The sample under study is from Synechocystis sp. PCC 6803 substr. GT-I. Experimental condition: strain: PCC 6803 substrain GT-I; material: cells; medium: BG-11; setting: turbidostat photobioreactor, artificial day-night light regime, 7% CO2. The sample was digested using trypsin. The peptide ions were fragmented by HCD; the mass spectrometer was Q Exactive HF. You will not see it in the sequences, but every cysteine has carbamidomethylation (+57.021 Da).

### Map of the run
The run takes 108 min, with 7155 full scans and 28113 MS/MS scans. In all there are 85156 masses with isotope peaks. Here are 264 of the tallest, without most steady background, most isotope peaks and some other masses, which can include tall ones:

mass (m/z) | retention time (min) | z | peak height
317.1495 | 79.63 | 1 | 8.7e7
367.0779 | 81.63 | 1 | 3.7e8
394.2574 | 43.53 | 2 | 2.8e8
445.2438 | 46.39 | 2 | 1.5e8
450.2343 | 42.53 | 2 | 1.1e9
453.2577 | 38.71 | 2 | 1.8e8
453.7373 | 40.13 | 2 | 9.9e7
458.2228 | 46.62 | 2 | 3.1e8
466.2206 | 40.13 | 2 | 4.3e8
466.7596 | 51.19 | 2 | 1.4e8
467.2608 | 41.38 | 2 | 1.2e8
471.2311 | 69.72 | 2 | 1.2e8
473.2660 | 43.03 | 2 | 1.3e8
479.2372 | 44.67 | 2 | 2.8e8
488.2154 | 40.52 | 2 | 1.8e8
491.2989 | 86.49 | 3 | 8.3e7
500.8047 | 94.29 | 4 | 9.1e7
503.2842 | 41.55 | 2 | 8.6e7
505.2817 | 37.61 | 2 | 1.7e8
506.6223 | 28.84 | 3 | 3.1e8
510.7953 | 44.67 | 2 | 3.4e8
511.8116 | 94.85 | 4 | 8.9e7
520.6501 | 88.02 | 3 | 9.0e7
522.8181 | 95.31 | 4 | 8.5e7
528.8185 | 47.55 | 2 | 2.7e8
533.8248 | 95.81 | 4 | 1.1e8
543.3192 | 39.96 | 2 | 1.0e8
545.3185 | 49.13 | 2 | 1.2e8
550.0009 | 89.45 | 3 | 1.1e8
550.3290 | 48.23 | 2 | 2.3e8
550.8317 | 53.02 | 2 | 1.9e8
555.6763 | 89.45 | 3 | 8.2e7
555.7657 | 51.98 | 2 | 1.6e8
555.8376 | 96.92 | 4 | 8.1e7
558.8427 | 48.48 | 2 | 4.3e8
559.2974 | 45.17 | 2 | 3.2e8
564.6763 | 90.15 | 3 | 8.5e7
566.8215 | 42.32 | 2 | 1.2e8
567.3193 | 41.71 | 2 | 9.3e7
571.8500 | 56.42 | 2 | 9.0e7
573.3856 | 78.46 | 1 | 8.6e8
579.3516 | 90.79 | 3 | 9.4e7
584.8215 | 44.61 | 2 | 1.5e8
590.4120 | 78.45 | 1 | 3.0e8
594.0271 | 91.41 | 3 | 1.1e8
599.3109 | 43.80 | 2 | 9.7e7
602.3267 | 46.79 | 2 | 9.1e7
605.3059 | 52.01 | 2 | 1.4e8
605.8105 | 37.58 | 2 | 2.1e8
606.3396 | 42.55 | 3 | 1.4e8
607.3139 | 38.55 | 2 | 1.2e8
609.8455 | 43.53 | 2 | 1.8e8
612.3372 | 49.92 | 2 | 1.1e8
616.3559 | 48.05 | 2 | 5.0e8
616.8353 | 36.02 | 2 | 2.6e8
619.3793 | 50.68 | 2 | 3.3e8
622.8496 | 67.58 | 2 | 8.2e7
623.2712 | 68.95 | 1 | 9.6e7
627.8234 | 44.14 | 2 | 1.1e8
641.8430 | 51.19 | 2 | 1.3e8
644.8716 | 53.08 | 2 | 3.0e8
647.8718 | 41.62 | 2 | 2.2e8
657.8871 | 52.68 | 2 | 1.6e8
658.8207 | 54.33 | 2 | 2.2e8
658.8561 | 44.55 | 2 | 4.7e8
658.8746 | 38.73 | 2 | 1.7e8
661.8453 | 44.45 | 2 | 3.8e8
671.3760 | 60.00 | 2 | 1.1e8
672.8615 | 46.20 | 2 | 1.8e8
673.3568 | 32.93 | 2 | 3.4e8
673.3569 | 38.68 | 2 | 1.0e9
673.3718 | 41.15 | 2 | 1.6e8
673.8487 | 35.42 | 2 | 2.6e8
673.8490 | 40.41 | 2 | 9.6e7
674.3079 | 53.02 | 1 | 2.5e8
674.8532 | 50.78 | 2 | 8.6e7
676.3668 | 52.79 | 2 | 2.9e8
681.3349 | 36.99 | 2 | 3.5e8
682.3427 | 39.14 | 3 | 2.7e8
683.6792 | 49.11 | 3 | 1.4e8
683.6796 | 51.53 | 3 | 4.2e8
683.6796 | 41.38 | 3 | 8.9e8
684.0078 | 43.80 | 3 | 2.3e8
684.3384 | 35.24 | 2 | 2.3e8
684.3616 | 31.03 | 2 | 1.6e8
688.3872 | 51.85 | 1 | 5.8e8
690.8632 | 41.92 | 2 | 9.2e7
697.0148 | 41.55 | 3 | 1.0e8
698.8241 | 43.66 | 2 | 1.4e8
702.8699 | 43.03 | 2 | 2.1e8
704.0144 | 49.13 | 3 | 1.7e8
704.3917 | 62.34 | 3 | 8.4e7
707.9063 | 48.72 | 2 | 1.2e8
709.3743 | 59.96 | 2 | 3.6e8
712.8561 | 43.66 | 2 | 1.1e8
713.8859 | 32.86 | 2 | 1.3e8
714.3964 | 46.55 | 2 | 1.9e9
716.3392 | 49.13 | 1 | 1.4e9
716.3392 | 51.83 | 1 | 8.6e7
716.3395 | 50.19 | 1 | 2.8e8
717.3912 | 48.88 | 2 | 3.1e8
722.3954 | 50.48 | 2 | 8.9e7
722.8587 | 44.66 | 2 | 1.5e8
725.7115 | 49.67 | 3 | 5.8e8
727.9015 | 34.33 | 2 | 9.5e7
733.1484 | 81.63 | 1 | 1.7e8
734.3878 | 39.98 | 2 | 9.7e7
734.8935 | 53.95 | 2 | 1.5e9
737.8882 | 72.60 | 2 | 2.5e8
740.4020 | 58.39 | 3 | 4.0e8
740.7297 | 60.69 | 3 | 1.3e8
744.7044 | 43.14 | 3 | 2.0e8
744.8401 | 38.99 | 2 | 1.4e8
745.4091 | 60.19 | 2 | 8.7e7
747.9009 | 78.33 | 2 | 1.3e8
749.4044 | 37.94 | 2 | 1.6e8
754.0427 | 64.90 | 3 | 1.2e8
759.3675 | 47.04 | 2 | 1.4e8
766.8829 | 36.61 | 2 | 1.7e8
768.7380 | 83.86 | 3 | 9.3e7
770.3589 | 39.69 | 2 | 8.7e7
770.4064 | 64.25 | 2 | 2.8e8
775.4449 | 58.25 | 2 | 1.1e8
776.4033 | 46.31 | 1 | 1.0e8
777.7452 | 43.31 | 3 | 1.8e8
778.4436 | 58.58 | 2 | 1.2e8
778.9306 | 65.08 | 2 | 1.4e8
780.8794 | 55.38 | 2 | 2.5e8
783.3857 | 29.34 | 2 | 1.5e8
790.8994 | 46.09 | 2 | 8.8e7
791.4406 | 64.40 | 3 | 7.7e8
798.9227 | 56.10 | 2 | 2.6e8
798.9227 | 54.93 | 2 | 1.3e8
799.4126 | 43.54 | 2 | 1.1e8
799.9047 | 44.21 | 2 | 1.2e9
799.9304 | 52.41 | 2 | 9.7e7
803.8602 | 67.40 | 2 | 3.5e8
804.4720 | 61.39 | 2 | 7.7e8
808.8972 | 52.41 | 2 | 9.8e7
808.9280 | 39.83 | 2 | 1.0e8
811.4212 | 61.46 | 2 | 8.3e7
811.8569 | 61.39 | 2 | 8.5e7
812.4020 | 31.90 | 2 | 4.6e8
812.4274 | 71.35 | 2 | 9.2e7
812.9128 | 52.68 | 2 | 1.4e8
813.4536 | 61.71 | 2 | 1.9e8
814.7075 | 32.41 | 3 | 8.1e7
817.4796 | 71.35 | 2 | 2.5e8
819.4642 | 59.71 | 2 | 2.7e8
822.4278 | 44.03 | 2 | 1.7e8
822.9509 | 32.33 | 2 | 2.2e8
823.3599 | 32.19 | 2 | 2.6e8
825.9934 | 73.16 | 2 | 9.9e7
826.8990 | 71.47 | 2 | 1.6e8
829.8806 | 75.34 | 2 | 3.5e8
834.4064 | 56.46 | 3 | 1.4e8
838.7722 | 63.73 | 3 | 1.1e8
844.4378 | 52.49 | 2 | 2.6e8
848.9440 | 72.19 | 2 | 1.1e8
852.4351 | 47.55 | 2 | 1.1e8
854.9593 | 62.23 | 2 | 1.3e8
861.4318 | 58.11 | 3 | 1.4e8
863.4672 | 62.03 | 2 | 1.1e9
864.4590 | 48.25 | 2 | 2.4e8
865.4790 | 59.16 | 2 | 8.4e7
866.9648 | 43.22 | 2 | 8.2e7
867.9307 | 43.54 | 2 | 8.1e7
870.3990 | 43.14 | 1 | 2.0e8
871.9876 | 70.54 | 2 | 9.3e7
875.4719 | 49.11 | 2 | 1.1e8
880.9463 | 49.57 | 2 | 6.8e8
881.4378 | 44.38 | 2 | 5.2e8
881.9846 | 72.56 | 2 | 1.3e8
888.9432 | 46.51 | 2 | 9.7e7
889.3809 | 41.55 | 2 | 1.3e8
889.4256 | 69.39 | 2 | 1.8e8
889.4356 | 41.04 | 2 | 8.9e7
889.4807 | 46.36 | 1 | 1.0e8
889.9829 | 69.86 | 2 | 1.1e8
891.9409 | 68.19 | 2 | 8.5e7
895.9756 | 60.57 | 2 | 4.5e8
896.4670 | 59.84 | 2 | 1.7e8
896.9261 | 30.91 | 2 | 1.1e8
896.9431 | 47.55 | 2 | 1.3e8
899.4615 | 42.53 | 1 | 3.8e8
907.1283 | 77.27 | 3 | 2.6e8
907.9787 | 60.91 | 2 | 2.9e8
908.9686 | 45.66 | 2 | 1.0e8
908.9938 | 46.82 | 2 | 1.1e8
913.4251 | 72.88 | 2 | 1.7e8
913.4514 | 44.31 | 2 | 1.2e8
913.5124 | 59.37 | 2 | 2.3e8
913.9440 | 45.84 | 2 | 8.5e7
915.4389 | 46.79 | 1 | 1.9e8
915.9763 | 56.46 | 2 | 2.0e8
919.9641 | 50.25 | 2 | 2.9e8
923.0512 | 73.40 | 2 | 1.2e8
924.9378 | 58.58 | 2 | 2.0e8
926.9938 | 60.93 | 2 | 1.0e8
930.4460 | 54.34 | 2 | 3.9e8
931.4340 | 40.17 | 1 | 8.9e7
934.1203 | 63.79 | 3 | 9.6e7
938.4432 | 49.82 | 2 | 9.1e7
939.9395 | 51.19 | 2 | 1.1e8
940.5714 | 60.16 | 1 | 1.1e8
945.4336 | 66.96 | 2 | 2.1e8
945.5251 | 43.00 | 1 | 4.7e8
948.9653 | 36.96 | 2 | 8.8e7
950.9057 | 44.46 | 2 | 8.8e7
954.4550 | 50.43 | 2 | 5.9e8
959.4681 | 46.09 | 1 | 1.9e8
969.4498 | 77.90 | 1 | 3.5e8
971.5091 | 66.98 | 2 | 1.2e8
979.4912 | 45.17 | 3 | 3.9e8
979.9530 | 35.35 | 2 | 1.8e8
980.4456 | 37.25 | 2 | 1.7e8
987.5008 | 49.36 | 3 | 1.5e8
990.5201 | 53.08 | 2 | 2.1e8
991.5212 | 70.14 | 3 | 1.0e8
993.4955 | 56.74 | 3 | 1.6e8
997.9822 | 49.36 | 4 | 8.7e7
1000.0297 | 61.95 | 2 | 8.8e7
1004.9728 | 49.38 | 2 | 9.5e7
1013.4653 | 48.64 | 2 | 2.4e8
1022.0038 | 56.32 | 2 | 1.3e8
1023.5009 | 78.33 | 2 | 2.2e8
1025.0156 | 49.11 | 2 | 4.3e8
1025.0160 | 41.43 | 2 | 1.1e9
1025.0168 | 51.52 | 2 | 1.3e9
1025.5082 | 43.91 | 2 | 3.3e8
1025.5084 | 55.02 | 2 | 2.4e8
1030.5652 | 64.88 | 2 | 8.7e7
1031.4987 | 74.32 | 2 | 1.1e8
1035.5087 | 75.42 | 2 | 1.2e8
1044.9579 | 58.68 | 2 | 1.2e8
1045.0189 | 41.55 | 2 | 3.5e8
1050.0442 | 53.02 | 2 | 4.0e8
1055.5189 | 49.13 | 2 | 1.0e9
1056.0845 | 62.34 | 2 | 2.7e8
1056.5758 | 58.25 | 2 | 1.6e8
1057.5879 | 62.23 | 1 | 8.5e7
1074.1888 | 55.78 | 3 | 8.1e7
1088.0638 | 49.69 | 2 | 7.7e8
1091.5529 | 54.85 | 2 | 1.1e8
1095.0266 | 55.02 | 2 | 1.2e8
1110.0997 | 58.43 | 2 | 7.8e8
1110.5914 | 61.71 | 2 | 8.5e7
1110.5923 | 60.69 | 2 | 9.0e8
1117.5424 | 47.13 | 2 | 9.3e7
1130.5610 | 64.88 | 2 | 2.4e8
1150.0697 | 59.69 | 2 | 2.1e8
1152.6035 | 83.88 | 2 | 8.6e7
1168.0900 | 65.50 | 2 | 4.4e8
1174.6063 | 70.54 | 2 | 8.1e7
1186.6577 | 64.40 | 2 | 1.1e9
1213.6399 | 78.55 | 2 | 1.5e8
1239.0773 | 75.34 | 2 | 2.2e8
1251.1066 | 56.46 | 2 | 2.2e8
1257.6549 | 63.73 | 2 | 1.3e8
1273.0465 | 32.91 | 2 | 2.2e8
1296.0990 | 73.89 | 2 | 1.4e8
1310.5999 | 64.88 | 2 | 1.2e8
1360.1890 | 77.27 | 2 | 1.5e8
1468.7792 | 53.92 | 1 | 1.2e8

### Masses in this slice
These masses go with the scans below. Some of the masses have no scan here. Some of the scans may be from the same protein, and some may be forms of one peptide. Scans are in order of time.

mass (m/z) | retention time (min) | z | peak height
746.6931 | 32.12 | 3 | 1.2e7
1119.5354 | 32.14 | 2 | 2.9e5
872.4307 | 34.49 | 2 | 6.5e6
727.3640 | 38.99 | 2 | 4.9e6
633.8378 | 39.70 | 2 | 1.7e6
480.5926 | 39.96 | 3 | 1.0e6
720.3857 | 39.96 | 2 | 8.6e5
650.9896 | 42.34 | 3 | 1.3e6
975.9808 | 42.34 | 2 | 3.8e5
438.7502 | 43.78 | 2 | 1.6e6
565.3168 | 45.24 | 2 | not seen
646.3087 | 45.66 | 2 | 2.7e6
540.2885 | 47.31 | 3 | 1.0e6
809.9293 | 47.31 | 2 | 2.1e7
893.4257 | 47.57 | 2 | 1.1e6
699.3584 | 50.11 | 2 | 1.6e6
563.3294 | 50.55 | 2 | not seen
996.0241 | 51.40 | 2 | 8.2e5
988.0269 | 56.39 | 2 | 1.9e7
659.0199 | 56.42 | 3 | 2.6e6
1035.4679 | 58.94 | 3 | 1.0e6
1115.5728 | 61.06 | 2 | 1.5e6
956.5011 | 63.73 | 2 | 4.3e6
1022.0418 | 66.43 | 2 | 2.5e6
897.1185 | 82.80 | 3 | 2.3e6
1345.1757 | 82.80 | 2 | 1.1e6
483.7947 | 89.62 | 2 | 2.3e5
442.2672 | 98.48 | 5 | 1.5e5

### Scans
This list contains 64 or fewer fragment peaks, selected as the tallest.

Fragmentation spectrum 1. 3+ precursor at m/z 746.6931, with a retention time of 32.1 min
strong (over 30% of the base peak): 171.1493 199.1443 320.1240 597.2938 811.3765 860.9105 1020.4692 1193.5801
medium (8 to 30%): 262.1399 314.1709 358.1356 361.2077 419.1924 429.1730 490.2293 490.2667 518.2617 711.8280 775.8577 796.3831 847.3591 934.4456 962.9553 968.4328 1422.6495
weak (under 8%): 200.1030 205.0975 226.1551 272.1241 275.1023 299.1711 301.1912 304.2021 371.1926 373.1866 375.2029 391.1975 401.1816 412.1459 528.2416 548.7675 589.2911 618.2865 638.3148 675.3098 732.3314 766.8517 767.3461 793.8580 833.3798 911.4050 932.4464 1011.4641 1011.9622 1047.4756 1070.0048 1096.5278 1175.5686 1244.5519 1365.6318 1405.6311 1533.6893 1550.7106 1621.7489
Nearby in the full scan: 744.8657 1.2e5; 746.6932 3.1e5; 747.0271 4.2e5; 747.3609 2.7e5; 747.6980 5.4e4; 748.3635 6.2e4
Candidate peptides: {"VVDGFVAQGGDPKGDGTGGYVDK": "almost certain"}
From: Probable peptidyl-prolyl cis-trans isomerase sll0227 (sll0227, P72704)
Explained peaks: 262.1399 [y2], 361.2077 [y3], 638.3148 [y6], 796.3831 [y8], 911.4050 [y9], 968.4328 [y10], 1096.5278 [y11], 548.7675 [y11++], 1193.5801 [y12], 597.2938 [y12++], 1365.6318 [y14], 1422.6495 [y15], 711.8280 [y15++], 1550.7106 [y16], 775.8577 [y16++], 1621.7489 [y17], 811.3765 [y17++], 860.9105 [y18++], 934.4456 [y19++], 962.9553 [y20++], 1020.4692 [y21++], 1070.0048 [y22++], 199.1443 [b2], 314.1709 [b3], 371.1926 [b4], 518.2617 [b5], 1175.5686 [y12-H2O], 1405.6311 [y15-NH3], 1533.6893 [y16-NH3], 766.8517 [y16-H2O++], 767.3461 [y16-NH3++], 1011.4641 [y21-H2O++], 1011.9622 [y21-NH3++], 171.1493 [a2], 490.2667 [a5], 200.1030 [internal-AQ], 205.0975 [internal-GF], 226.1551 [internal-PK], 272.1241 [internal-VDG], 299.1711 [internal-VAQ], 320.1240 [internal-DGF], 358.1356 [internal-QGGD], 375.2029 [internal-GFVA], 419.1924 [internal-VDGF]

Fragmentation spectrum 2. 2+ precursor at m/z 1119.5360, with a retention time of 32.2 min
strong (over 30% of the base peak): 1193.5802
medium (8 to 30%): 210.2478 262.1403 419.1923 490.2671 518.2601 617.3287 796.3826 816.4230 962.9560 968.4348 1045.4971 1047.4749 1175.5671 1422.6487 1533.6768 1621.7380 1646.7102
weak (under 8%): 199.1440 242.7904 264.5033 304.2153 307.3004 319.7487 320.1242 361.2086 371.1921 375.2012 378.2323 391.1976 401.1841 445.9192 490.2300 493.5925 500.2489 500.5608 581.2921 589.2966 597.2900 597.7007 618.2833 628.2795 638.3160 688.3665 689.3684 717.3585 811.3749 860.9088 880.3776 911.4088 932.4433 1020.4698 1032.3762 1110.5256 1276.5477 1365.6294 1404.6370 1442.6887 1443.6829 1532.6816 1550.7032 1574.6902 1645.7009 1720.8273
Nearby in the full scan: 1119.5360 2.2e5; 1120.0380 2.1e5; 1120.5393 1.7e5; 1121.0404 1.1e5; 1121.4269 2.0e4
The same neutral mass as scan 1, in a different charge state and at about the same time. The peaks in common include that scan's y14, y15, y16, y17, y17++, y18++, y20++ and y21++.
Candidate peptides: {"VVDGFVAQGGDPKGDGTGGYVDK": "almost certain"}
From: Probable peptidyl-prolyl cis-trans isomerase sll0227 (sll0227, P72704)
Explained peaks: 262.1403 [y2], 361.2086 [y3], 581.2921 [y5], 638.3160 [y6], 796.3826 [y8], 911.4088 [y9], 968.4348 [y10], 1193.5802 [y12], 597.2900 [y12++], 1365.6294 [y14], 1422.6487 [y15], 1550.7032 [y16], 1621.7380 [y17], 811.3749 [y17++], 1720.8273 [y18], 860.9088 [y18++], 962.9560 [y20++], 1020.4698 [y21++], 199.1440 [b2], 371.1921 [b4], 518.2601 [b5], 617.3287 [b6], 688.3665 [b7], 816.4230 [b8], 1045.4971 [b11], 1442.6887 [b15], 1175.5671 [y12-H2O], 1404.6370 [y15-H2O], 1533.6768 [y16-NH3], 500.2489 [b5-H2O], 490.2671 [a5], 1110.5256 [parent-H2O++], 320.1242 [internal-DGF], 375.2012 [internal-GFVA], 419.1923 [internal-VDGF], 1443.6829 [b15 iso1]

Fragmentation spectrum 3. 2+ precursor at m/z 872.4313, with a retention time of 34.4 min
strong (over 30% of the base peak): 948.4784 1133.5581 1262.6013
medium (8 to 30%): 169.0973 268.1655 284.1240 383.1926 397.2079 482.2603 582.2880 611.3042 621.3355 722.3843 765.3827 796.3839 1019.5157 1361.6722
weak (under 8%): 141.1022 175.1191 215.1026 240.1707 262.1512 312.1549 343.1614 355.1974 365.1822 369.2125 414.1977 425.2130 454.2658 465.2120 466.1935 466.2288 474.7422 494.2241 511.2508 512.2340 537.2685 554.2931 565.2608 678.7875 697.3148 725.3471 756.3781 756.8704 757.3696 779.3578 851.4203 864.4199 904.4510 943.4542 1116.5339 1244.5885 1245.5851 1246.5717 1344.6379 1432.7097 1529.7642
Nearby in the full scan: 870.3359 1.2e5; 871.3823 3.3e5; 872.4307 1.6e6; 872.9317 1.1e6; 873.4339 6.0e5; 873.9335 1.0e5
Candidate peptides: {"VDPAVENAPETPVYSR": "almost certain"}
From: Probable peptidyl-prolyl cis-trans isomerase sll0227 (sll0227, P72704)
Explained peaks: 175.1191 [y1], 262.1512 [y2], 425.2130 [y3], 621.3355 [y5], 722.3843 [y6], 851.4203 [y7], 948.4784 [y8], 474.7422 [y8++], 1019.5157 [y9], 1133.5581 [y10], 1262.6013 [y11], 1361.6722 [y12], 1432.7097 [y13], 1529.7642 [y14], 765.3827 [y14++], 215.1026 [b2], 312.1549 [b3], 383.1926 [b4], 482.2603 [b5], 611.3042 [b6], 725.3471 [b7], 796.3839 [b8], 466.2288 [y8-NH3++], 1116.5339 [y10-NH3], 1244.5885 [y11-H2O], 1245.5851 [y11-NH3], 1344.6379 [y12-NH3], 756.3781 [y14-H2O++], 756.8704 [y14-NH3++], 365.1822 [b4-H2O], 779.3578 [b8-NH3], 355.1974 [a4], 454.2658 [a5], 141.1022 [internal-PA-CO], 169.0973 [internal-PA], 268.1655 [internal-PAV], 284.1240 [internal-DPA], 343.1614 [internal-VEN], 397.2079 [internal-PAVE], 414.1977 [internal-AVEN], 511.2508 [internal-PAVEN], 582.2880 [internal-PAVENA], 757.3696 [y14-NH3++ iso1]

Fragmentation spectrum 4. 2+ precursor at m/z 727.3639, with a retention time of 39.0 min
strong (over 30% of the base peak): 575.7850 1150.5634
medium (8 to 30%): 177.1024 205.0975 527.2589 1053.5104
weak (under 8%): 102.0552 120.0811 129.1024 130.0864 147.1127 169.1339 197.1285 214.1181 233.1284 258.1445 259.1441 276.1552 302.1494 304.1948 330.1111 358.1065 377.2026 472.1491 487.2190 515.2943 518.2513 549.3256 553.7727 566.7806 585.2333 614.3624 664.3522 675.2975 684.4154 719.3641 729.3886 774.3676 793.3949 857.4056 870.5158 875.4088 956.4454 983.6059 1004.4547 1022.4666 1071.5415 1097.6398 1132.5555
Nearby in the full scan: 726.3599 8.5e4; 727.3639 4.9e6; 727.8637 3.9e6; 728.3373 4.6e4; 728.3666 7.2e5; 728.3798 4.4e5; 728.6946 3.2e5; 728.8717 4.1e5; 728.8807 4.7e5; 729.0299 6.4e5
Candidate peptides: {"GFVPPYESTVTEK": "almost certain"}
From: Glutamyl-tRNA(Gln) amidotransferase subunit A (gatA, P73558)
Explained peaks: 147.1127 [y1], 276.1552 [y2], 377.2026 [y3], 664.3522 [y6], 793.3949 [y7], 1053.5104 [y9], 527.2589 [y9++], 1150.5634 [y10], 575.7850 [y10++], 205.0975 [b2], 129.1024 [y1-H2O], 130.0864 [y1-NH3], 258.1445 [y2-H2O], 518.2513 [y9-H2O++], 1132.5555 [y10-H2O], 566.7806 [y10-H2O++], 177.1024 [a2], 169.1339 [internal-VP-CO], 197.1285 [internal-VP], 487.2190 [internal-PPYE], 675.2975 [internal-PPYEST], 102.0552 [Imm-E], 120.0811 [Imm-F]
Likely co-fragmented peptide: AGVGVDNIDVPAATR/2 at m/z 727.88, with 515.2943 [y5], 614.3624 [y6], 729.3886 [y7], 1071.5415 [y10]

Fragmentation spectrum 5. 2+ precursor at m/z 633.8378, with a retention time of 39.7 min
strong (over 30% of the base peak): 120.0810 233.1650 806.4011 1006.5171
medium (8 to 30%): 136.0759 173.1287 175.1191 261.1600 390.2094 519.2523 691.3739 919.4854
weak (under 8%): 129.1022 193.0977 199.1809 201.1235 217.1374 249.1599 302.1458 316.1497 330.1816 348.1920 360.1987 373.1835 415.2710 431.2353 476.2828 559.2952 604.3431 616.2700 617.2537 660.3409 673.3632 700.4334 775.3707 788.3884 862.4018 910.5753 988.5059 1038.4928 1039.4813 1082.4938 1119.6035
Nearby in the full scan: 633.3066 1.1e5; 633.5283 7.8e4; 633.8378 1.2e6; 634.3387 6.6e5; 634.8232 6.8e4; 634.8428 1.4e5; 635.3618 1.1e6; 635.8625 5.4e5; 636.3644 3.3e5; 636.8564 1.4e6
Candidate peptides: {"FISLDSQSTIR": "almost certain"}
From: Probable RuBisCO transcriptional regulator (rbcR, P73123)
Explained peaks: 175.1191 [y1], 476.2828 [y4], 604.3431 [y5], 691.3739 [y6], 806.4011 [y7], 919.4854 [y8], 1006.5171 [y9], 1119.6035 [y10], 261.1600 [b2], 348.1920 [b3], 673.3632 [y6-H2O], 788.3884 [y7-H2O], 988.5059 [y9-H2O], 330.1816 [b3-H2O], 233.1650 [a2], 173.1287 [internal-IS-CO], 201.1235 [internal-IS], 316.1497 [internal-SLD], 120.0810 [Imm-F]

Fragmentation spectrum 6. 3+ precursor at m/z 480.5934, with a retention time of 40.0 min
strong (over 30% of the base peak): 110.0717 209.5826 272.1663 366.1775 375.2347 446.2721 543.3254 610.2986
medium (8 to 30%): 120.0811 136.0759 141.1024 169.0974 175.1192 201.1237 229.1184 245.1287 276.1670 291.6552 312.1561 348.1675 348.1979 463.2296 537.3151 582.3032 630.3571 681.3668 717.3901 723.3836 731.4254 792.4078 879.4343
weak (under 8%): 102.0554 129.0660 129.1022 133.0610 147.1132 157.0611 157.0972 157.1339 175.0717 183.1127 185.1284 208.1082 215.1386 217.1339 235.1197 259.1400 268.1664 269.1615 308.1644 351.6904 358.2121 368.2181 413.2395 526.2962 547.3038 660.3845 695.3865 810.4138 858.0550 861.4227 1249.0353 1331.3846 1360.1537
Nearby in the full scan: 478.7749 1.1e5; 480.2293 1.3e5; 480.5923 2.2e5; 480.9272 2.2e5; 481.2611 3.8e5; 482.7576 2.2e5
Candidate peptides: {"DLHPFISSPAVTR": "almost certain"}
From: Uncharacterized AAA domain-containing protein ycf46 (slr0374, Q55589)
Explained peaks: 175.1192 [y1], 276.1670 [y2], 375.2347 [y3], 446.2721 [y4], 543.3254 [y5], 272.1663 [y5++], 630.3571 [y6], 717.3901 [y7], 229.1184 [b2], 366.1775 [b3], 463.2296 [b4], 610.2986 [b5], 723.3836 [b6], 810.4138 [b7], 259.1400 [y2-NH3], 358.2121 [y3-NH3], 526.2962 [y5-NH3], 348.1675 [b3-H2O], 792.4078 [b7-H2O], 879.4343 [b8-H2O], 201.1237 [a2], 582.3032 [a5], 695.3865 [a6], 141.1024 [internal-PA-CO], 157.0611 [internal-SS-H2O], 169.0974 [internal-PA], 175.0717 [internal-SS], 217.1339 [internal-PF-CO], 235.1197 [internal-HP], 245.1287 [internal-PF], 268.1664 [internal-PAV], 110.0717 [Imm-H], 120.0811 [Imm-F]

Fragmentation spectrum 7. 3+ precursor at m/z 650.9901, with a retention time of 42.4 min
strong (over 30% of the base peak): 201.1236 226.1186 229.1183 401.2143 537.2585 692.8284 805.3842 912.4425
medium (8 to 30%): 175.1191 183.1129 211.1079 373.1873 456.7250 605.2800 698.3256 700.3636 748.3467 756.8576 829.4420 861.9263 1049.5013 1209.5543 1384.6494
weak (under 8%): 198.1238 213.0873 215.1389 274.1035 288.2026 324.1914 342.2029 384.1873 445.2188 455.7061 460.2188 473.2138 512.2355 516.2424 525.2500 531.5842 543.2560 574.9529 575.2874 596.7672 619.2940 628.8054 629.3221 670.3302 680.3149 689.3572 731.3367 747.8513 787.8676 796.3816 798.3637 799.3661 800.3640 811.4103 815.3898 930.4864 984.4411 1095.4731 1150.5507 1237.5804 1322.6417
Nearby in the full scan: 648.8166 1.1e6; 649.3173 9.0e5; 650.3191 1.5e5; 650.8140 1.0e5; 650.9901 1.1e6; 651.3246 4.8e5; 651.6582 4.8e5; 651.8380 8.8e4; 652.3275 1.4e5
Candidate peptides: {"EVLPQFSTHPDALDPER": "almost certain"}
From: Probable RuBisCO transcriptional regulator (rbcR, P73123)
Explained peaks: 175.1191 [y1], 401.2143 [y3], 516.2424 [y4], 629.3221 [y5], 700.3636 [y6], 815.3898 [y7], 912.4425 [y8], 456.7250 [y8++], 1049.5013 [y9], 525.2500 [y9++], 1150.5507 [y10], 1237.5804 [y11], 619.2940 [y11++], 1384.6494 [y12], 692.8284 [y12++], 756.8576 [y13++], 805.3842 [y14++], 537.2585 [y14+++], 861.9263 [y15++], 574.9529 [y15+++], 229.1183 [b2], 342.2029 [b3], 1322.6417 [b12], 384.1873 [y3-NH3], 798.3637 [y7-NH3], 747.8513 [y13-H2O++], 748.3467 [y13-NH3++], 796.3816 [y14-H2O++], 211.1079 [b2-H2O], 324.1914 [b3-H2O], 201.1236 [a2], 198.1238 [internal-PQ-CO], 213.0873 [internal-PD], 226.1186 [internal-PQ], 373.1873 [internal-PQF], 460.2188 [internal-PQFS], 473.2138 [internal-FSTH], 512.2355 [internal-PDALD], 698.3256 [internal-PQFSTH], 575.2874 [y15+++ iso1]

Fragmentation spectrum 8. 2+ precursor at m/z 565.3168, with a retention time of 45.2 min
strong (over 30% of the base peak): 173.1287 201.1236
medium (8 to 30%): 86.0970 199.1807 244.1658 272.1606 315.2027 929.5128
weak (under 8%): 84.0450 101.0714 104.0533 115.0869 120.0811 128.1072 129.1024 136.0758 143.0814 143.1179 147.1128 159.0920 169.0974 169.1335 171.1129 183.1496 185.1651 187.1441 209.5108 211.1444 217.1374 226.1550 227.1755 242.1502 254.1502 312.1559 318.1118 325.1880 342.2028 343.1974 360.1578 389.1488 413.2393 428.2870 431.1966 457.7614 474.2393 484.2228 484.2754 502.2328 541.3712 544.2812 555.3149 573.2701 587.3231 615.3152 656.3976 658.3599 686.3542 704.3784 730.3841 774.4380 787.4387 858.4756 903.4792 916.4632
Candidate peptides: {"TVAAMDILAPK": "almost certain"}
From: Asparagine--tRNA ligase (asnS, P52276)
Explained peaks: 147.1128 [y1], 244.1658 [y2], 315.2027 [y3], 428.2870 [y4], 541.3712 [y5], 656.3976 [y6], 787.4387 [y7], 858.4756 [y8], 929.5128 [y9], 201.1236 [b2], 272.1606 [b3], 343.1974 [b4], 474.2393 [b5], 129.1024 [y1-H2O], 226.1550 [y2-H2O], 254.1502 [b3-H2O], 325.1880 [b4-H2O], 173.1287 [a2], 115.0869 [internal-AA-CO], 143.0814 [internal-AA], 143.1179 [internal-VA-CO], 169.0974 [internal-AP], 171.1129 [internal-VA], 199.1807 [internal-IL-CO], 227.1755 [internal-IL], 242.1502 [internal-VAA], 318.1118 [internal-AMD], 342.2028 [internal-DIL], 360.1578 [internal-MDI], 389.1488 [internal-AAMD], 413.2393 [internal-DILA], 431.1966 [internal-AMDI], 86.0970 [Imm-L/I], 104.0533 [Imm-M]

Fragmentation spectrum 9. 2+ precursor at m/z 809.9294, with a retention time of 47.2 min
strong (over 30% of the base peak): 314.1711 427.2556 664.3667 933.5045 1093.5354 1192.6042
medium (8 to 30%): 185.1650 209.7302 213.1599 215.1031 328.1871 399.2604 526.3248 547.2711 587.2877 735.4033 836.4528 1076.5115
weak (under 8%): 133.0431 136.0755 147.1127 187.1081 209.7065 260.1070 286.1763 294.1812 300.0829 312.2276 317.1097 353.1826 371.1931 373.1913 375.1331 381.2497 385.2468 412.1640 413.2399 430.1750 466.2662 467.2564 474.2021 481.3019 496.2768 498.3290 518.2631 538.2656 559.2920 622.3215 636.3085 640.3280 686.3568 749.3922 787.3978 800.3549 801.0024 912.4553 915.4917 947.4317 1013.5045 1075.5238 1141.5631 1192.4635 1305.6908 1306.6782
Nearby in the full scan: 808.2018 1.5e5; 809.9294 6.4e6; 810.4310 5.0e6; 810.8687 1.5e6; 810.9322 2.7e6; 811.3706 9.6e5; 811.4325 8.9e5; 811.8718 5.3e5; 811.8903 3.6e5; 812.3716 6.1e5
Candidate peptides: {"VDVLVCPTAPTTAFK": "almost certain"}
From: Glutamyl-tRNA(Gln) amidotransferase subunit A (gatA, P73558)
Explained peaks: 147.1127 [y1], 294.1812 [y2], 466.2662 [y4], 664.3667 [y6], 735.4033 [y7], 836.4528 [y8], 933.5045 [y9], 467.2564 [y9++], 1093.5354 [y10], 547.2711 [y10++], 1192.6042 [y11], 1305.6908 [y12], 215.1031 [b2], 314.1711 [b3], 427.2556 [b4], 526.3248 [b5], 686.3568 [b6], 915.4917 [y9-H2O], 1075.5238 [y10-H2O], 1076.5115 [y10-NH3], 538.2656 [y10-H2O++], 187.1081 [a2], 286.1763 [a3], 399.2604 [a4], 498.3290 [a5], 185.1650 [internal-VL-CO], 213.1599 [internal-VL], 260.1070 [internal-VC], 312.2276 [internal-VLV], 328.1871 [internal-DVL], 371.1931 [internal-TAPT], 373.1913 [internal-LVC], 430.1750 [internal-CPTA], 518.2631 [internal-PTTAF], 133.0431 [Imm-C(cam)]
Likely co-fragmented peptide: SNDYQTYLDFAQR/2 at m/z 810.87, with 317.1097 [b3], 636.3085 [y5], 749.3922 [y6], 912.4553 [y7], 1013.5045 [y8], 1141.5631 [y9]

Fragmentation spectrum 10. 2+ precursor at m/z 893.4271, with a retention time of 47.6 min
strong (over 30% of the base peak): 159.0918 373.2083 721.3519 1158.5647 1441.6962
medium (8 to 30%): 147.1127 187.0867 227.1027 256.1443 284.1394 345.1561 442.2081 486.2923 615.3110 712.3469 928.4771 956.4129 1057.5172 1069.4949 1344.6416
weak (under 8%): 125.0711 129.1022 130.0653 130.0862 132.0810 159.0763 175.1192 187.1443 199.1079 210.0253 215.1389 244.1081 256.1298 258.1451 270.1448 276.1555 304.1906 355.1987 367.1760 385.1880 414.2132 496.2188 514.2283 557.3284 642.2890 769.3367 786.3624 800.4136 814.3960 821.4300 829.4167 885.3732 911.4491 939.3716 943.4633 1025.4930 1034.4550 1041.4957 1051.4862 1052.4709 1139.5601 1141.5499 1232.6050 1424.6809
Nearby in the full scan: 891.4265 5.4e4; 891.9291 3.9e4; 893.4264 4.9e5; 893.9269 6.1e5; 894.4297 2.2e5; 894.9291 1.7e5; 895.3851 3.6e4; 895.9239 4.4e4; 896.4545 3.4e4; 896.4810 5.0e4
Candidate peptides: {"TGWPWTEQNEALPEK": "almost certain"}
From: Slr1065 protein (slr1065, P72901)
Explained peaks: 147.1127 [y1], 276.1555 [y2], 373.2083 [y3], 486.2923 [y4], 557.3284 [y5], 800.4136 [y7], 928.4771 [y8], 1057.5172 [y9], 1158.5647 [y10], 1344.6416 [y11], 1441.6962 [y12], 721.3519 [y12++], 814.3960 [y13++], 159.0763 [b2], 345.1561 [b3], 442.2081 [b4], 129.1022 [y1-H2O], 130.0862 [y1-NH3], 258.1451 [y2-H2O], 355.1987 [y3-H2O], 911.4491 [y8-NH3], 1424.6809 [y12-NH3], 712.3469 [y12-H2O++], 414.2132 [a4], 199.1079 [internal-PE-CO], 227.1027 [internal-PE], 244.1081 [internal-GW], 256.1443 [internal-WP-CO], 284.1394 [internal-WP], 367.1760 [internal-PWT-H2O], 385.1880 [internal-PWT], 514.2283 [internal-PWTE], 642.2890 [internal-PWTEQ], 159.0918 [Imm-W]

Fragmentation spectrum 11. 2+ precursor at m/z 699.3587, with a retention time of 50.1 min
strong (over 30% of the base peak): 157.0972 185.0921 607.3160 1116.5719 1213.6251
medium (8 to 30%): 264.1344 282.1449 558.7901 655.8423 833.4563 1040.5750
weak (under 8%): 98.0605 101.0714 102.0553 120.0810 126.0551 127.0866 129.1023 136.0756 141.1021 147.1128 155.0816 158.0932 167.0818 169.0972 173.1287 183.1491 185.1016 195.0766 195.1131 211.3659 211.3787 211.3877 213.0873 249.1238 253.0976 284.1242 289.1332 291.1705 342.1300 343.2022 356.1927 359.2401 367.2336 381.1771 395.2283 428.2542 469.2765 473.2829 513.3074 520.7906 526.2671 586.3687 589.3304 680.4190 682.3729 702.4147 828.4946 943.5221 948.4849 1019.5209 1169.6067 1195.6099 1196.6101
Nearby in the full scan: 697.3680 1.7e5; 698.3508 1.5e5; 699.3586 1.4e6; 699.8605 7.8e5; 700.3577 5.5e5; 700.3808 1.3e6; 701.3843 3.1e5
Candidate peptides: {"SPPPADMLTELAR": "almost certain"}
From: Histidine biosynthesis bifunctional protein HisIE (hisI, P74755)
Explained peaks: 359.2401 [y3], 589.3304 [y5], 702.4147 [y6], 833.4563 [y7], 948.4849 [y8], 1019.5209 [y9], 1116.5719 [y10], 558.7901 [y10++], 1213.6251 [y11], 607.3160 [y11++], 655.8423 [y12++], 185.0921 [b2], 282.1449 [b3], 158.0932 [y1-NH3], 1195.6099 [y11-H2O], 167.0818 [b2-H2O], 264.1344 [b3-H2O], 157.0972 [a2], 141.1021 [internal-PA-CO], 169.0972 [internal-PA], 195.1131 [internal-PP], 284.1242 [internal-PAD], 381.1771 [internal-PPAD], 102.0553 [Imm-E]

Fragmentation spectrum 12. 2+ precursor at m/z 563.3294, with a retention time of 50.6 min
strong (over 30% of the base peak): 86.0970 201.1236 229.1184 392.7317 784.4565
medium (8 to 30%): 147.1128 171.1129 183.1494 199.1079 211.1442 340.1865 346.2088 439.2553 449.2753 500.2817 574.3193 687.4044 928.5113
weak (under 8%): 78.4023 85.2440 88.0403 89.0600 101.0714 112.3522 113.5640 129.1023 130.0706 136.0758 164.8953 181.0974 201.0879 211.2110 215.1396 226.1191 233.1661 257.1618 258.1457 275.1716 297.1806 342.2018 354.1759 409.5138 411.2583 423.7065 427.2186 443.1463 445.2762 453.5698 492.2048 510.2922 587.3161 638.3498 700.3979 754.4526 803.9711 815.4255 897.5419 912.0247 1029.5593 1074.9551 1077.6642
Candidate peptides: {"DLLPLEVAQK": "almost certain"}
From: ATP phosphoribosyltransferase regulatory subunit (hisZ, P74592)
Explained peaks: 147.1128 [y1], 275.1716 [y2], 346.2088 [y3], 445.2762 [y4], 574.3193 [y5], 687.4044 [y6], 784.4565 [y7], 392.7317 [y7++], 897.5419 [y8], 449.2753 [y8++], 229.1184 [b2], 342.2018 [b3], 439.2553 [b4], 129.1023 [y1-H2O], 257.1618 [y2-H2O], 258.1457 [y2-NH3], 88.0403 [a1], 201.1236 [a2], 411.2583 [a4], 171.1129 [internal-VA], 183.1494 [internal-LP-CO], 211.1442 [internal-LP], 340.1865 [internal-PLE], 510.2922 [internal-PLEVA], 638.3498 [internal-PLEVAQ], 86.0970 [Imm-L/I], 101.0714 [Imm-Q]

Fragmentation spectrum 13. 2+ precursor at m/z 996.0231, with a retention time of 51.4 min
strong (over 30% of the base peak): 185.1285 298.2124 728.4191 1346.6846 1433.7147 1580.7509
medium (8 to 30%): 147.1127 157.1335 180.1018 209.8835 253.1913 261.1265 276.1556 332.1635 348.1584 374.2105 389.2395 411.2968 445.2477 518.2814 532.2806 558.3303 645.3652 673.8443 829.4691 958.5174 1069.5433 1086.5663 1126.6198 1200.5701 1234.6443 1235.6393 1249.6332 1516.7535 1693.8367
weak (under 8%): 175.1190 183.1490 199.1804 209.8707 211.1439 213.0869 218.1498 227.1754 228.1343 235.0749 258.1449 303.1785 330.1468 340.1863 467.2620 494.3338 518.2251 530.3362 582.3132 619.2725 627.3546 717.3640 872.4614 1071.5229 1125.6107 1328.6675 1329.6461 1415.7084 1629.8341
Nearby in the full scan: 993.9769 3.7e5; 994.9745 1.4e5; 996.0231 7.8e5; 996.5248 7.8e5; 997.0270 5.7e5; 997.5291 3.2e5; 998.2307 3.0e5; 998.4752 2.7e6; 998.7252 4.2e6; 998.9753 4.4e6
Candidate peptides: {"AIILM(+15.99)SPYQETPIELEK": "almost certain"}
From: Uncharacterized AAA domain-containing protein ycf46 (slr0374, Q55589)
Explained peaks: 147.1127 [y1], 276.1556 [y2], 389.2395 [y3], 518.2814 [y4], 728.4191 [y6], 829.4691 [y7], 958.5174 [y8], 1086.5663 [y9], 1249.6332 [y10], 1346.6846 [y11], 673.8443 [y11++], 1433.7147 [y12], 717.3640 [y12++], 1580.7509 [y13], 1693.8367 [y14], 185.1285 [b2], 298.2124 [b3], 411.2968 [b4], 558.3303 [b5], 645.3652 [b6], 258.1449 [y2-H2O], 1069.5433 [y9-NH3], 1328.6675 [y11-H2O], 1329.6461 [y11-NH3], 1415.7084 [y12-H2O], 1516.7535 [y13-CH4SO], 1629.8341 [y14-CH4SO], 494.3338 [b5-CH4SO], 627.3546 [b6-H2O], 157.1335 [a2], 530.3362 [a5], 183.1490 [internal-PI-CO], 199.1804 [internal-II-CO], 211.1439 [internal-PI], 227.1754 [internal-II], 235.0749 [internal-M(+15.99)S], 261.1265 [internal-LM(+15.99)], 330.1468 [internal-LM(+15.99)S-H2O], 340.1863 [internal-PIE], 348.1584 [internal-LM(+15.99)S], 374.2105 [internal-ILM(+15.99)], 518.2251 [internal-PYQE], 582.3132 [internal-PIELE], 619.2725 [internal-PYQET]

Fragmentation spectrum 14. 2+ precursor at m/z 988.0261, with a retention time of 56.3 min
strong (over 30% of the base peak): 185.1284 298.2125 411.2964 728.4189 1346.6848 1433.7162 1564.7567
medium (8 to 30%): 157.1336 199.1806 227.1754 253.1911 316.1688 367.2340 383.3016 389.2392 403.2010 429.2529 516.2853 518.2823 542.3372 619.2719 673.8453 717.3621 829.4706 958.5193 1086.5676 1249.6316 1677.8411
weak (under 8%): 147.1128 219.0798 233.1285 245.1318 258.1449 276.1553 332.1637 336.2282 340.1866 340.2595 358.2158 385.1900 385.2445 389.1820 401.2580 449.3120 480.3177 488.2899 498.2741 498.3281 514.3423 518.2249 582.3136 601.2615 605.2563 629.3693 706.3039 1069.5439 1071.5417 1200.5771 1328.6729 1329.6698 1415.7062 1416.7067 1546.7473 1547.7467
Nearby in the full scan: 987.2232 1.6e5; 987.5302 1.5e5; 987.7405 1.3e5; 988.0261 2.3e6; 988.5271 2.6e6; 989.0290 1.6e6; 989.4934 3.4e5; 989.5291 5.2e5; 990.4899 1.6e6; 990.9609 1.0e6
Against scan 13, this peptide measures about 15.99 Da lighter. Shared peaks include scan 13's y6, y7, y9, y10, y11, y11++, y12 and y12++. Moved by the same mass: that scan's b5 to 542.3372, b6 to 629.3693, y13 to 1564.7567, y14 to 1677.8411.
Candidate peptides: {"AIILMSPYQETPIELEK": "almost certain"}
From: Uncharacterized AAA domain-containing protein ycf46 (slr0374, Q55589)
Explained peaks: 147.1128 [y1], 276.1553 [y2], 389.2392 [y3], 518.2823 [y4], 728.4189 [y6], 829.4706 [y7], 1086.5676 [y9], 1249.6316 [y10], 1346.6848 [y11], 673.8453 [y11++], 1433.7162 [y12], 717.3621 [y12++], 1564.7567 [y13], 1677.8411 [y14], 185.1284 [b2], 298.2125 [b3], 411.2964 [b4], 542.3372 [b5], 629.3693 [b6], 258.1449 [y2-H2O], 1069.5439 [y9-NH3], 1328.6729 [y11-H2O], 1415.7062 [y12-H2O], 1546.7473 [y13-H2O], 157.1336 [a2], 383.3016 [a4], 514.3423 [a5], 199.1806 [internal-II-CO], 219.0798 [internal-MS], 227.1754 [internal-II], 245.1318 [internal-LM], 332.1637 [internal-LMS], 340.1866 [internal-PIE], 340.2595 [internal-IIL], 358.2158 [internal-ILM], 389.1820 [internal-PYQ], 518.2249 [internal-PYQE], 582.3136 [internal-PIELE], 619.2719 [internal-PYQET], 1329.6698 [y11-H2O iso1], 1416.7067 [y12-H2O iso1], 1547.7467 [y13-H2O iso1]

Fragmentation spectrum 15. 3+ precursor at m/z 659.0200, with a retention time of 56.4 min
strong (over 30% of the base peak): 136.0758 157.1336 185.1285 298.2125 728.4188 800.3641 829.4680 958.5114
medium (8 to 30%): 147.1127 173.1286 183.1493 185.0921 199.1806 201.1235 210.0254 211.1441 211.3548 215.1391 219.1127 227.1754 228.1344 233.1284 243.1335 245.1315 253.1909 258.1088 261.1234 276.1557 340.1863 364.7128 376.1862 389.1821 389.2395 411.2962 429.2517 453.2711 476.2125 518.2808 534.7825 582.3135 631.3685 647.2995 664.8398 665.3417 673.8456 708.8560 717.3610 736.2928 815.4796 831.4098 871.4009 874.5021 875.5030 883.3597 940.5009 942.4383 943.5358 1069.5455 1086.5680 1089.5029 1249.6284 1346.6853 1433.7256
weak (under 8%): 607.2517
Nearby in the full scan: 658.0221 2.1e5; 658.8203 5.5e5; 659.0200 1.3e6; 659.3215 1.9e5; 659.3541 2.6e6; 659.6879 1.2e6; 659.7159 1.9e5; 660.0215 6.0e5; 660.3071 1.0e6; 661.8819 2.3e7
The same neutral mass as scan 14, in a different charge state and at about the same time. The peaks in common include scan 14's y6, y7, y9, y10, y11, y11++, y12 and y12++.
Candidate peptides: {"AIILMSPYQETPIELEK": "almost certain"}
From: Uncharacterized AAA domain-containing protein ycf46 (slr0374, Q55589)
Explained peaks: 147.1127 [y1], 276.1557 [y2], 389.2395 [y3], 518.2808 [y4], 631.3685 [y5], 728.4188 [y6], 364.7128 [y6++], 829.4680 [y7], 958.5114 [y8], 1086.5680 [y9], 1249.6284 [y10], 1346.6853 [y11], 673.8456 [y11++], 1433.7256 [y12], 717.3610 [y12++], 185.1285 [b2], 298.2125 [b3], 411.2962 [b4], 940.5009 [y8-H2O], 1069.5455 [y9-NH3], 534.7825 [y9-H2O++], 664.8398 [y11-H2O++], 157.1336 [a2], 183.1493 [internal-PI-CO], 185.0921 [internal-SP], 199.1806 [internal-II-CO], 211.1441 [internal-PI], 215.1391 [internal-IE-CO], 227.1754 [internal-II], 233.1284 [internal-PY-CO], 243.1335 [internal-IE], 245.1315 [internal-LM], 258.1088 [internal-QE], 261.1234 [internal-PY], 340.1863 [internal-PIE], 389.1821 [internal-PYQ], 453.2711 [internal-PIEL], 476.2125 [internal-SPYQ], 582.3135 [internal-PIELE], 136.0758 [Imm-Y], 665.3417 [y11-H2O++ iso1]

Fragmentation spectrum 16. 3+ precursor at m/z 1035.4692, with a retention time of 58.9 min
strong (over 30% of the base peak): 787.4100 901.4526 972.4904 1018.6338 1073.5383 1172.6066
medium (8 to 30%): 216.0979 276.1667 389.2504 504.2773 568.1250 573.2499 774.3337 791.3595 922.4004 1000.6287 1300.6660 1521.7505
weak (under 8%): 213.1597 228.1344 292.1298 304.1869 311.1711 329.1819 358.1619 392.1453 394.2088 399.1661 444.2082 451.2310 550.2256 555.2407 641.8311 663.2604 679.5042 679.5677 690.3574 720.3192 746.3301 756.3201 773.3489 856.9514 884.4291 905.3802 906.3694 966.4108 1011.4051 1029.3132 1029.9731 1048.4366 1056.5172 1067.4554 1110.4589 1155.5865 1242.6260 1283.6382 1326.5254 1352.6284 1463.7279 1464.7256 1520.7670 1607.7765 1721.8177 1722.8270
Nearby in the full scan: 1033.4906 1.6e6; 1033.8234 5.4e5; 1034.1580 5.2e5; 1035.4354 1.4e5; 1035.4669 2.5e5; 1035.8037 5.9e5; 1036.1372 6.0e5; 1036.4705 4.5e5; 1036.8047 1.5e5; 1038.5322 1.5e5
Candidate peptides: {"TNLDEFAMGSSTENSGYQVTANPWDLTR": "almost certain"}
From: Glutamyl-tRNA(Gln) amidotransferase subunit A (gatA, P73558)
Explained peaks: 276.1667 [y2], 389.2504 [y3], 504.2773 [y4], 690.3574 [y5], 787.4100 [y6], 394.2088 [y6++], 901.4526 [y7], 451.2310 [y7++], 972.4904 [y8], 1073.5383 [y9], 1172.6066 [y10], 1300.6660 [y11], 1463.7279 [y12], 1607.7765 [y14], 1721.8177 [y15], 216.0979 [b2], 329.1819 [b3], 444.2082 [b4], 573.2499 [b5], 720.3192 [b6], 791.3595 [b7], 922.4004 [b8], 884.4291 [y7-NH3], 1056.5172 [y9-NH3], 1155.5865 [y10-NH3], 1283.6382 [y11-NH3], 641.8311 [y11-H2O++], 311.1711 [b3-H2O], 555.2407 [b5-H2O], 773.3489 [b7-H2O], 774.3337 [b7-NH3], 1048.4366 [b10-H2O], 228.1344 [internal-NL], 292.1298 [internal-YQ], 358.1619 [internal-LDE], 392.1453 [internal-DEF], 399.1661 [internal-PWD], 1464.7256 [y12 iso1], 1722.8270 [y15 iso1]

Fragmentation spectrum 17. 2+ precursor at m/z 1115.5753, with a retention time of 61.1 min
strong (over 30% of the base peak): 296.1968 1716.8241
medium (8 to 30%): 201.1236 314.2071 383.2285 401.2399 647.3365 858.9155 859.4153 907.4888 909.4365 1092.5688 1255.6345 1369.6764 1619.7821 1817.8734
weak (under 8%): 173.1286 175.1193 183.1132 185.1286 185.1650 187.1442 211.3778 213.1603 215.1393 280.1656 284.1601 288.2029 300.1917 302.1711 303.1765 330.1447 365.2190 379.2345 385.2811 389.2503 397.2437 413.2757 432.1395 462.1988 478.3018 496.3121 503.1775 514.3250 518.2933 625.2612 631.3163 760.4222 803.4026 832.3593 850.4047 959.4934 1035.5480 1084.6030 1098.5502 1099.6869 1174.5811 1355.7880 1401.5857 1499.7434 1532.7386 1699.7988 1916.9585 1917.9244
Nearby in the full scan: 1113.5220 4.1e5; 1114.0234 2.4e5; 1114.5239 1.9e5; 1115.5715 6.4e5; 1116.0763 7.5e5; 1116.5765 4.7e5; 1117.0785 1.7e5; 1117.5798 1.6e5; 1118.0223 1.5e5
Candidate peptides: {"ISIVTPSYNYGQFIEETIR": "almost certain"}
From: Slr1065 protein (slr1065, P72901)
Explained peaks: 175.1193 [y1], 288.2029 [y2], 389.2503 [y3], 518.2933 [y4], 647.3365 [y5], 760.4222 [y6], 907.4888 [y7], 1035.5480 [y8], 1092.5688 [y9], 1255.6345 [y10], 1369.6764 [y11], 1532.7386 [y12], 1619.7821 [y13], 1716.8241 [y14], 858.9155 [y14++], 1817.8734 [y15], 909.4365 [y15++], 201.1236 [b2], 314.2071 [b3], 413.2757 [b4], 514.3250 [b5], 1699.7988 [y14-NH3], 850.4047 [y14-NH3++], 183.1132 [b2-H2O], 296.1968 [b3-H2O], 496.3121 [b5-H2O], 173.1286 [a2], 385.2811 [a4], 185.1650 [internal-IV-CO], 187.1442 [internal-TI-CO], 213.1603 [internal-IV], 215.1393 [internal-TI], 300.1917 [internal-SIV], 401.2399 [internal-SIVT], 462.1988 [internal-PSYN], 625.2612 [internal-PSYNY], 859.4153 [y14++ iso1]

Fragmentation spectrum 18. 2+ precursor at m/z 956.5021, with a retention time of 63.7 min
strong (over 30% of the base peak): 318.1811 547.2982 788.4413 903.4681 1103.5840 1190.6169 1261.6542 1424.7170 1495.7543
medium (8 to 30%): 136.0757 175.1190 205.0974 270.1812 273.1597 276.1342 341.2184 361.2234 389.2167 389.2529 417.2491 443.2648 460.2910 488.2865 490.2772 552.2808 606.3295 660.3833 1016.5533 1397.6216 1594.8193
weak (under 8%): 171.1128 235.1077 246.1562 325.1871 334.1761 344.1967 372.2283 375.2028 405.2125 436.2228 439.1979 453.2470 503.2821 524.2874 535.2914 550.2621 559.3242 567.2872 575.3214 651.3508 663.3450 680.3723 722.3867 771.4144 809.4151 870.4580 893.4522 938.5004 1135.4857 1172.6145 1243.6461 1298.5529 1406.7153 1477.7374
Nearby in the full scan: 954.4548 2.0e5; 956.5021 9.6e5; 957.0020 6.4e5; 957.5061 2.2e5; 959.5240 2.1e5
Candidate peptides: {"FGLVAYASSLDQIGPFAR": "almost certain"}
From: Glutamyl-tRNA(Gln) amidotransferase subunit A (gatA, P73558)
Explained peaks: 175.1190 [y1], 246.1562 [y2], 490.2772 [y4], 547.2982 [y5], 660.3833 [y6], 788.4413 [y7], 903.4681 [y8], 1016.5533 [y9], 1103.5840 [y10], 1190.6169 [y11], 1261.6542 [y12], 1424.7170 [y13], 1495.7543 [y14], 1594.8193 [y15], 205.0974 [b2], 318.1811 [b3], 417.2491 [b4], 488.2865 [b5], 651.3508 [b6], 722.3867 [b7], 809.4151 [b8], 771.4144 [y7-NH3], 1172.6145 [y11-H2O], 1243.6461 [y12-H2O], 1406.7153 [y13-H2O], 1477.7374 [y14-H2O], 389.2529 [a4], 460.2910 [a5], 171.1128 [internal-GL], 235.1077 [internal-AY], 270.1812 [internal-GLV], 334.1761 [internal-VAY], 341.2184 [internal-GLVA], 405.2125 [internal-VAYA], 136.0757 [Imm-Y]

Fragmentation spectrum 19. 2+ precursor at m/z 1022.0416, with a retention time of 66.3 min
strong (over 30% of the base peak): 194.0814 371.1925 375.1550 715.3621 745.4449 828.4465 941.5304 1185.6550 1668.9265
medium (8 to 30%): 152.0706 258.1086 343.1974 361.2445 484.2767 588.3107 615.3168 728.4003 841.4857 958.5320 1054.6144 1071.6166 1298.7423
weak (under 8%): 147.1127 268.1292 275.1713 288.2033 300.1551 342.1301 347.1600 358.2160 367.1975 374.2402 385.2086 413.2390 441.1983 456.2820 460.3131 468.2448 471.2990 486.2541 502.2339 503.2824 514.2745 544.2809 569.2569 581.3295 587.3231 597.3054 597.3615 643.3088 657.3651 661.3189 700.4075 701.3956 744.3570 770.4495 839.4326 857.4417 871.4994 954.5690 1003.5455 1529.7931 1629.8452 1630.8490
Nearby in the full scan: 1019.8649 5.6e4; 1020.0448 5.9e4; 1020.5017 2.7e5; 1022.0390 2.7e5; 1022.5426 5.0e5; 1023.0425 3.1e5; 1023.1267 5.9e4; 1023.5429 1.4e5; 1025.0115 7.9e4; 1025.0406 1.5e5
Candidate peptides: not identified

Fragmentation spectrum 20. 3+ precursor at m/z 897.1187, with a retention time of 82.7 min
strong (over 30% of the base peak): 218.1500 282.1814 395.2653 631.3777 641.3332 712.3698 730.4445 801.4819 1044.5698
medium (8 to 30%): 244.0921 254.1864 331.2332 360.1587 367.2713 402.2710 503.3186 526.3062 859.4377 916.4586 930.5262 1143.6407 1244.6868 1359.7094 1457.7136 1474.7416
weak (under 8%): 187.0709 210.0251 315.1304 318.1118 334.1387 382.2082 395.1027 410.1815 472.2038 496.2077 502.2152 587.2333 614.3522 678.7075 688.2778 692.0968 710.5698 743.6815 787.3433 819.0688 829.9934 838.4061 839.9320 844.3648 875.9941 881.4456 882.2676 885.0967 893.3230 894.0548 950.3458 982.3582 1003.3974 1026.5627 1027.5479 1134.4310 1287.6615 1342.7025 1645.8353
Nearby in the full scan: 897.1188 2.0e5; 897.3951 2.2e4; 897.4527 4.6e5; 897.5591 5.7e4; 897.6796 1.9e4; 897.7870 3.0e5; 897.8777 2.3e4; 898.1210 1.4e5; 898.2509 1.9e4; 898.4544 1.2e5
Candidate peptides: {"(+26.02)-VGVIMDAFGEGLDDTVNEAVQTAIAK": "highly likely"}
From: Glutamyl-tRNA(Gln) amidotransferase subunit A (gatA, P73558)
Explained peaks: 218.1500 [y2], 331.2332 [y3], 402.2710 [y4], 503.3186 [y5], 631.3777 [y6], 730.4445 [y7], 801.4819 [y8], 930.5262 [y9], 1044.5698 [y10], 1143.6407 [y11], 1244.6868 [y12], 1359.7094 [y13], 1474.7416 [y14], 282.1814 [b3], 395.2653 [b4], 526.3062 [b5], 641.3332 [b6], 712.3698 [b7], 859.4377 [b8], 916.4586 [b9], 614.3522 [y6-NH3], 1026.5627 [y10-H2O], 1027.5479 [y10-NH3], 1457.7136 [y14-NH3], 254.1864 [a3], 367.2713 [a4], 187.0709 [internal-DA], 244.0921 [internal-NE], 315.1304 [internal-NEA], 318.1118 [internal-MDA], 334.1387 [internal-DAF], 360.1587 [internal-IMD]

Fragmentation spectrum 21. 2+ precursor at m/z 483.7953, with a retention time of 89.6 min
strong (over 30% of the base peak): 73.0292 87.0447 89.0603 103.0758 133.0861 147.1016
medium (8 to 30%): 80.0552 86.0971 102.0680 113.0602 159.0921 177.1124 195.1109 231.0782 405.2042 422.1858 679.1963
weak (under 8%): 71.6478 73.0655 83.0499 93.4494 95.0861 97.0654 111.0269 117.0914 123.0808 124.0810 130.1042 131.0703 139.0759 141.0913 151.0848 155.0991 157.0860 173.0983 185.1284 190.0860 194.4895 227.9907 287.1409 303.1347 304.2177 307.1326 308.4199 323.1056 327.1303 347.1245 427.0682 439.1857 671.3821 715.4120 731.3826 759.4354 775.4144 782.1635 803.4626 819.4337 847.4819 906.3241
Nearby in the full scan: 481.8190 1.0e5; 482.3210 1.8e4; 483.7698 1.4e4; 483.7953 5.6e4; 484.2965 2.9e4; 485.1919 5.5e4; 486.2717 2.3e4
Candidate peptides: unassigned

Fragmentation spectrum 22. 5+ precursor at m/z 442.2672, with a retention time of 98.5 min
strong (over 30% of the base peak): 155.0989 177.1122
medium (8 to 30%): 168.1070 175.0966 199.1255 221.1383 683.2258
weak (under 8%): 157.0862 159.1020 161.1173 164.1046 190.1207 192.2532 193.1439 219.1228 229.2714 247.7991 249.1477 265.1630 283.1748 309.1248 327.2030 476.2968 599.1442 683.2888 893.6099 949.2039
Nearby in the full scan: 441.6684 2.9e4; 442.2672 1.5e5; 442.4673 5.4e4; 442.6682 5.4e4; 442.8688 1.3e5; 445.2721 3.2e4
Candidate peptides: no confident match

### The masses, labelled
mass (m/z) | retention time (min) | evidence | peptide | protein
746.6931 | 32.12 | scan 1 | VVDGFVAQGGDPKGDGTGGYVDK | sll0227
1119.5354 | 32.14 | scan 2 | VVDGFVAQGGDPKGDGTGGYVDK | sll0227
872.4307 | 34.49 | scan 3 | VDPAVENAPETPVYSR | sll0227
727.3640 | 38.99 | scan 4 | GFVPPYESTVTEK | gatA
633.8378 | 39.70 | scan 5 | FISLDSQSTIR | rbcR
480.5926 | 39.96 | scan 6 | DLHPFISSPAVTR | Uncharacterized AAA domain-containing protein ycf46 (Q55589)
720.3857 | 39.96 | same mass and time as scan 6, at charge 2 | DLHPFISSPAVTR | Uncharacterized AAA domain-containing protein ycf46 (Q55589)
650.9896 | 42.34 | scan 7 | EVLPQFSTHPDALDPER | rbcR
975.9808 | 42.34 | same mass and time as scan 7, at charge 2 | EVLPQFSTHPDALDPER | rbcR
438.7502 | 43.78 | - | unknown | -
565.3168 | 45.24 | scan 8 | TVAAMDILAPK | asnS
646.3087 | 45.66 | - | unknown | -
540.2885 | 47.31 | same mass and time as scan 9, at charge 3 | VDVLVCPTAPTTAFK | gatA
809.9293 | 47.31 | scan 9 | VDVLVCPTAPTTAFK | gatA
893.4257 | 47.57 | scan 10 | TGWPWTEQNEALPEK | Slr1065 protein (P72901)
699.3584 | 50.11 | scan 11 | SPPPADMLTELAR | hisI
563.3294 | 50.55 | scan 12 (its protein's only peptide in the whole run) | DLLPLEVAQK | hisZ (rests on one peptide)
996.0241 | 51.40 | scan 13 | AIILM(+15.99)SPYQETPIELEK | Uncharacterized AAA domain-containing protein ycf46 (Q55589)
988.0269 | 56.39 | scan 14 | AIILMSPYQETPIELEK | Uncharacterized AAA domain-containing protein ycf46 (Q55589)
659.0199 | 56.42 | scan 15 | AIILMSPYQETPIELEK | Uncharacterized AAA domain-containing protein ycf46 (Q55589)
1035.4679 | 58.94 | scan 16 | TNLDEFAMGSSTENSGYQVTANPWDLTR | gatA
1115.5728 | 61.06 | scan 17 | ISIVTPSYNYGQFIEETIR | Slr1065 protein (P72901)
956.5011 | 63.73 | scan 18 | FGLVAYASSLDQIGPFAR | gatA
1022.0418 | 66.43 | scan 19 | unknown | -
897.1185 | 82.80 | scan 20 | (+26.02)-VGVIMDAFGEGLDDTVNEAVQTAIAK | gatA
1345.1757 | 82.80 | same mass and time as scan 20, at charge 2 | (+26.02)-VGVIMDAFGEGLDDTVNEAVQTAIAK | gatA
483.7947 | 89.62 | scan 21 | unknown | -
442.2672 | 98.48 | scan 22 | unknown | -

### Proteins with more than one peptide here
- Scans 1, 2 and 3: 2 peptides of Probable peptidyl-prolyl cis-trans isomerase sll0227 (sll0227, P72704). These scans cover residues 110-132 and 146-161 of its 246 residues.
- Scans 4, 9, 16, 18 and 20: 5 peptides of Glutamyl-tRNA(Gln) amidotransferase subunit A (gatA, P73558). These scans cover residues 94-106, 118-145, 197-214, 257-282 and 391-405 of its 483 residues.
- Scans 5 and 7: 2 peptides of Probable RuBisCO transcriptional regulator (rbcR, P73123). These scans cover residues 199-209 and 299-315 of its 345 residues.
- Scans 6, 13, 14 and 15: 2 peptides of Uncharacterized AAA domain-containing protein ycf46 (slr0374, Q55589). These scans cover residues 88-100 and 115-131 of its 501 residues.
- Scans 10 and 17: 2 peptides of Slr1065 protein (slr1065, P72901). These scans cover residues 21-35 and 45-63 of its 356 residues.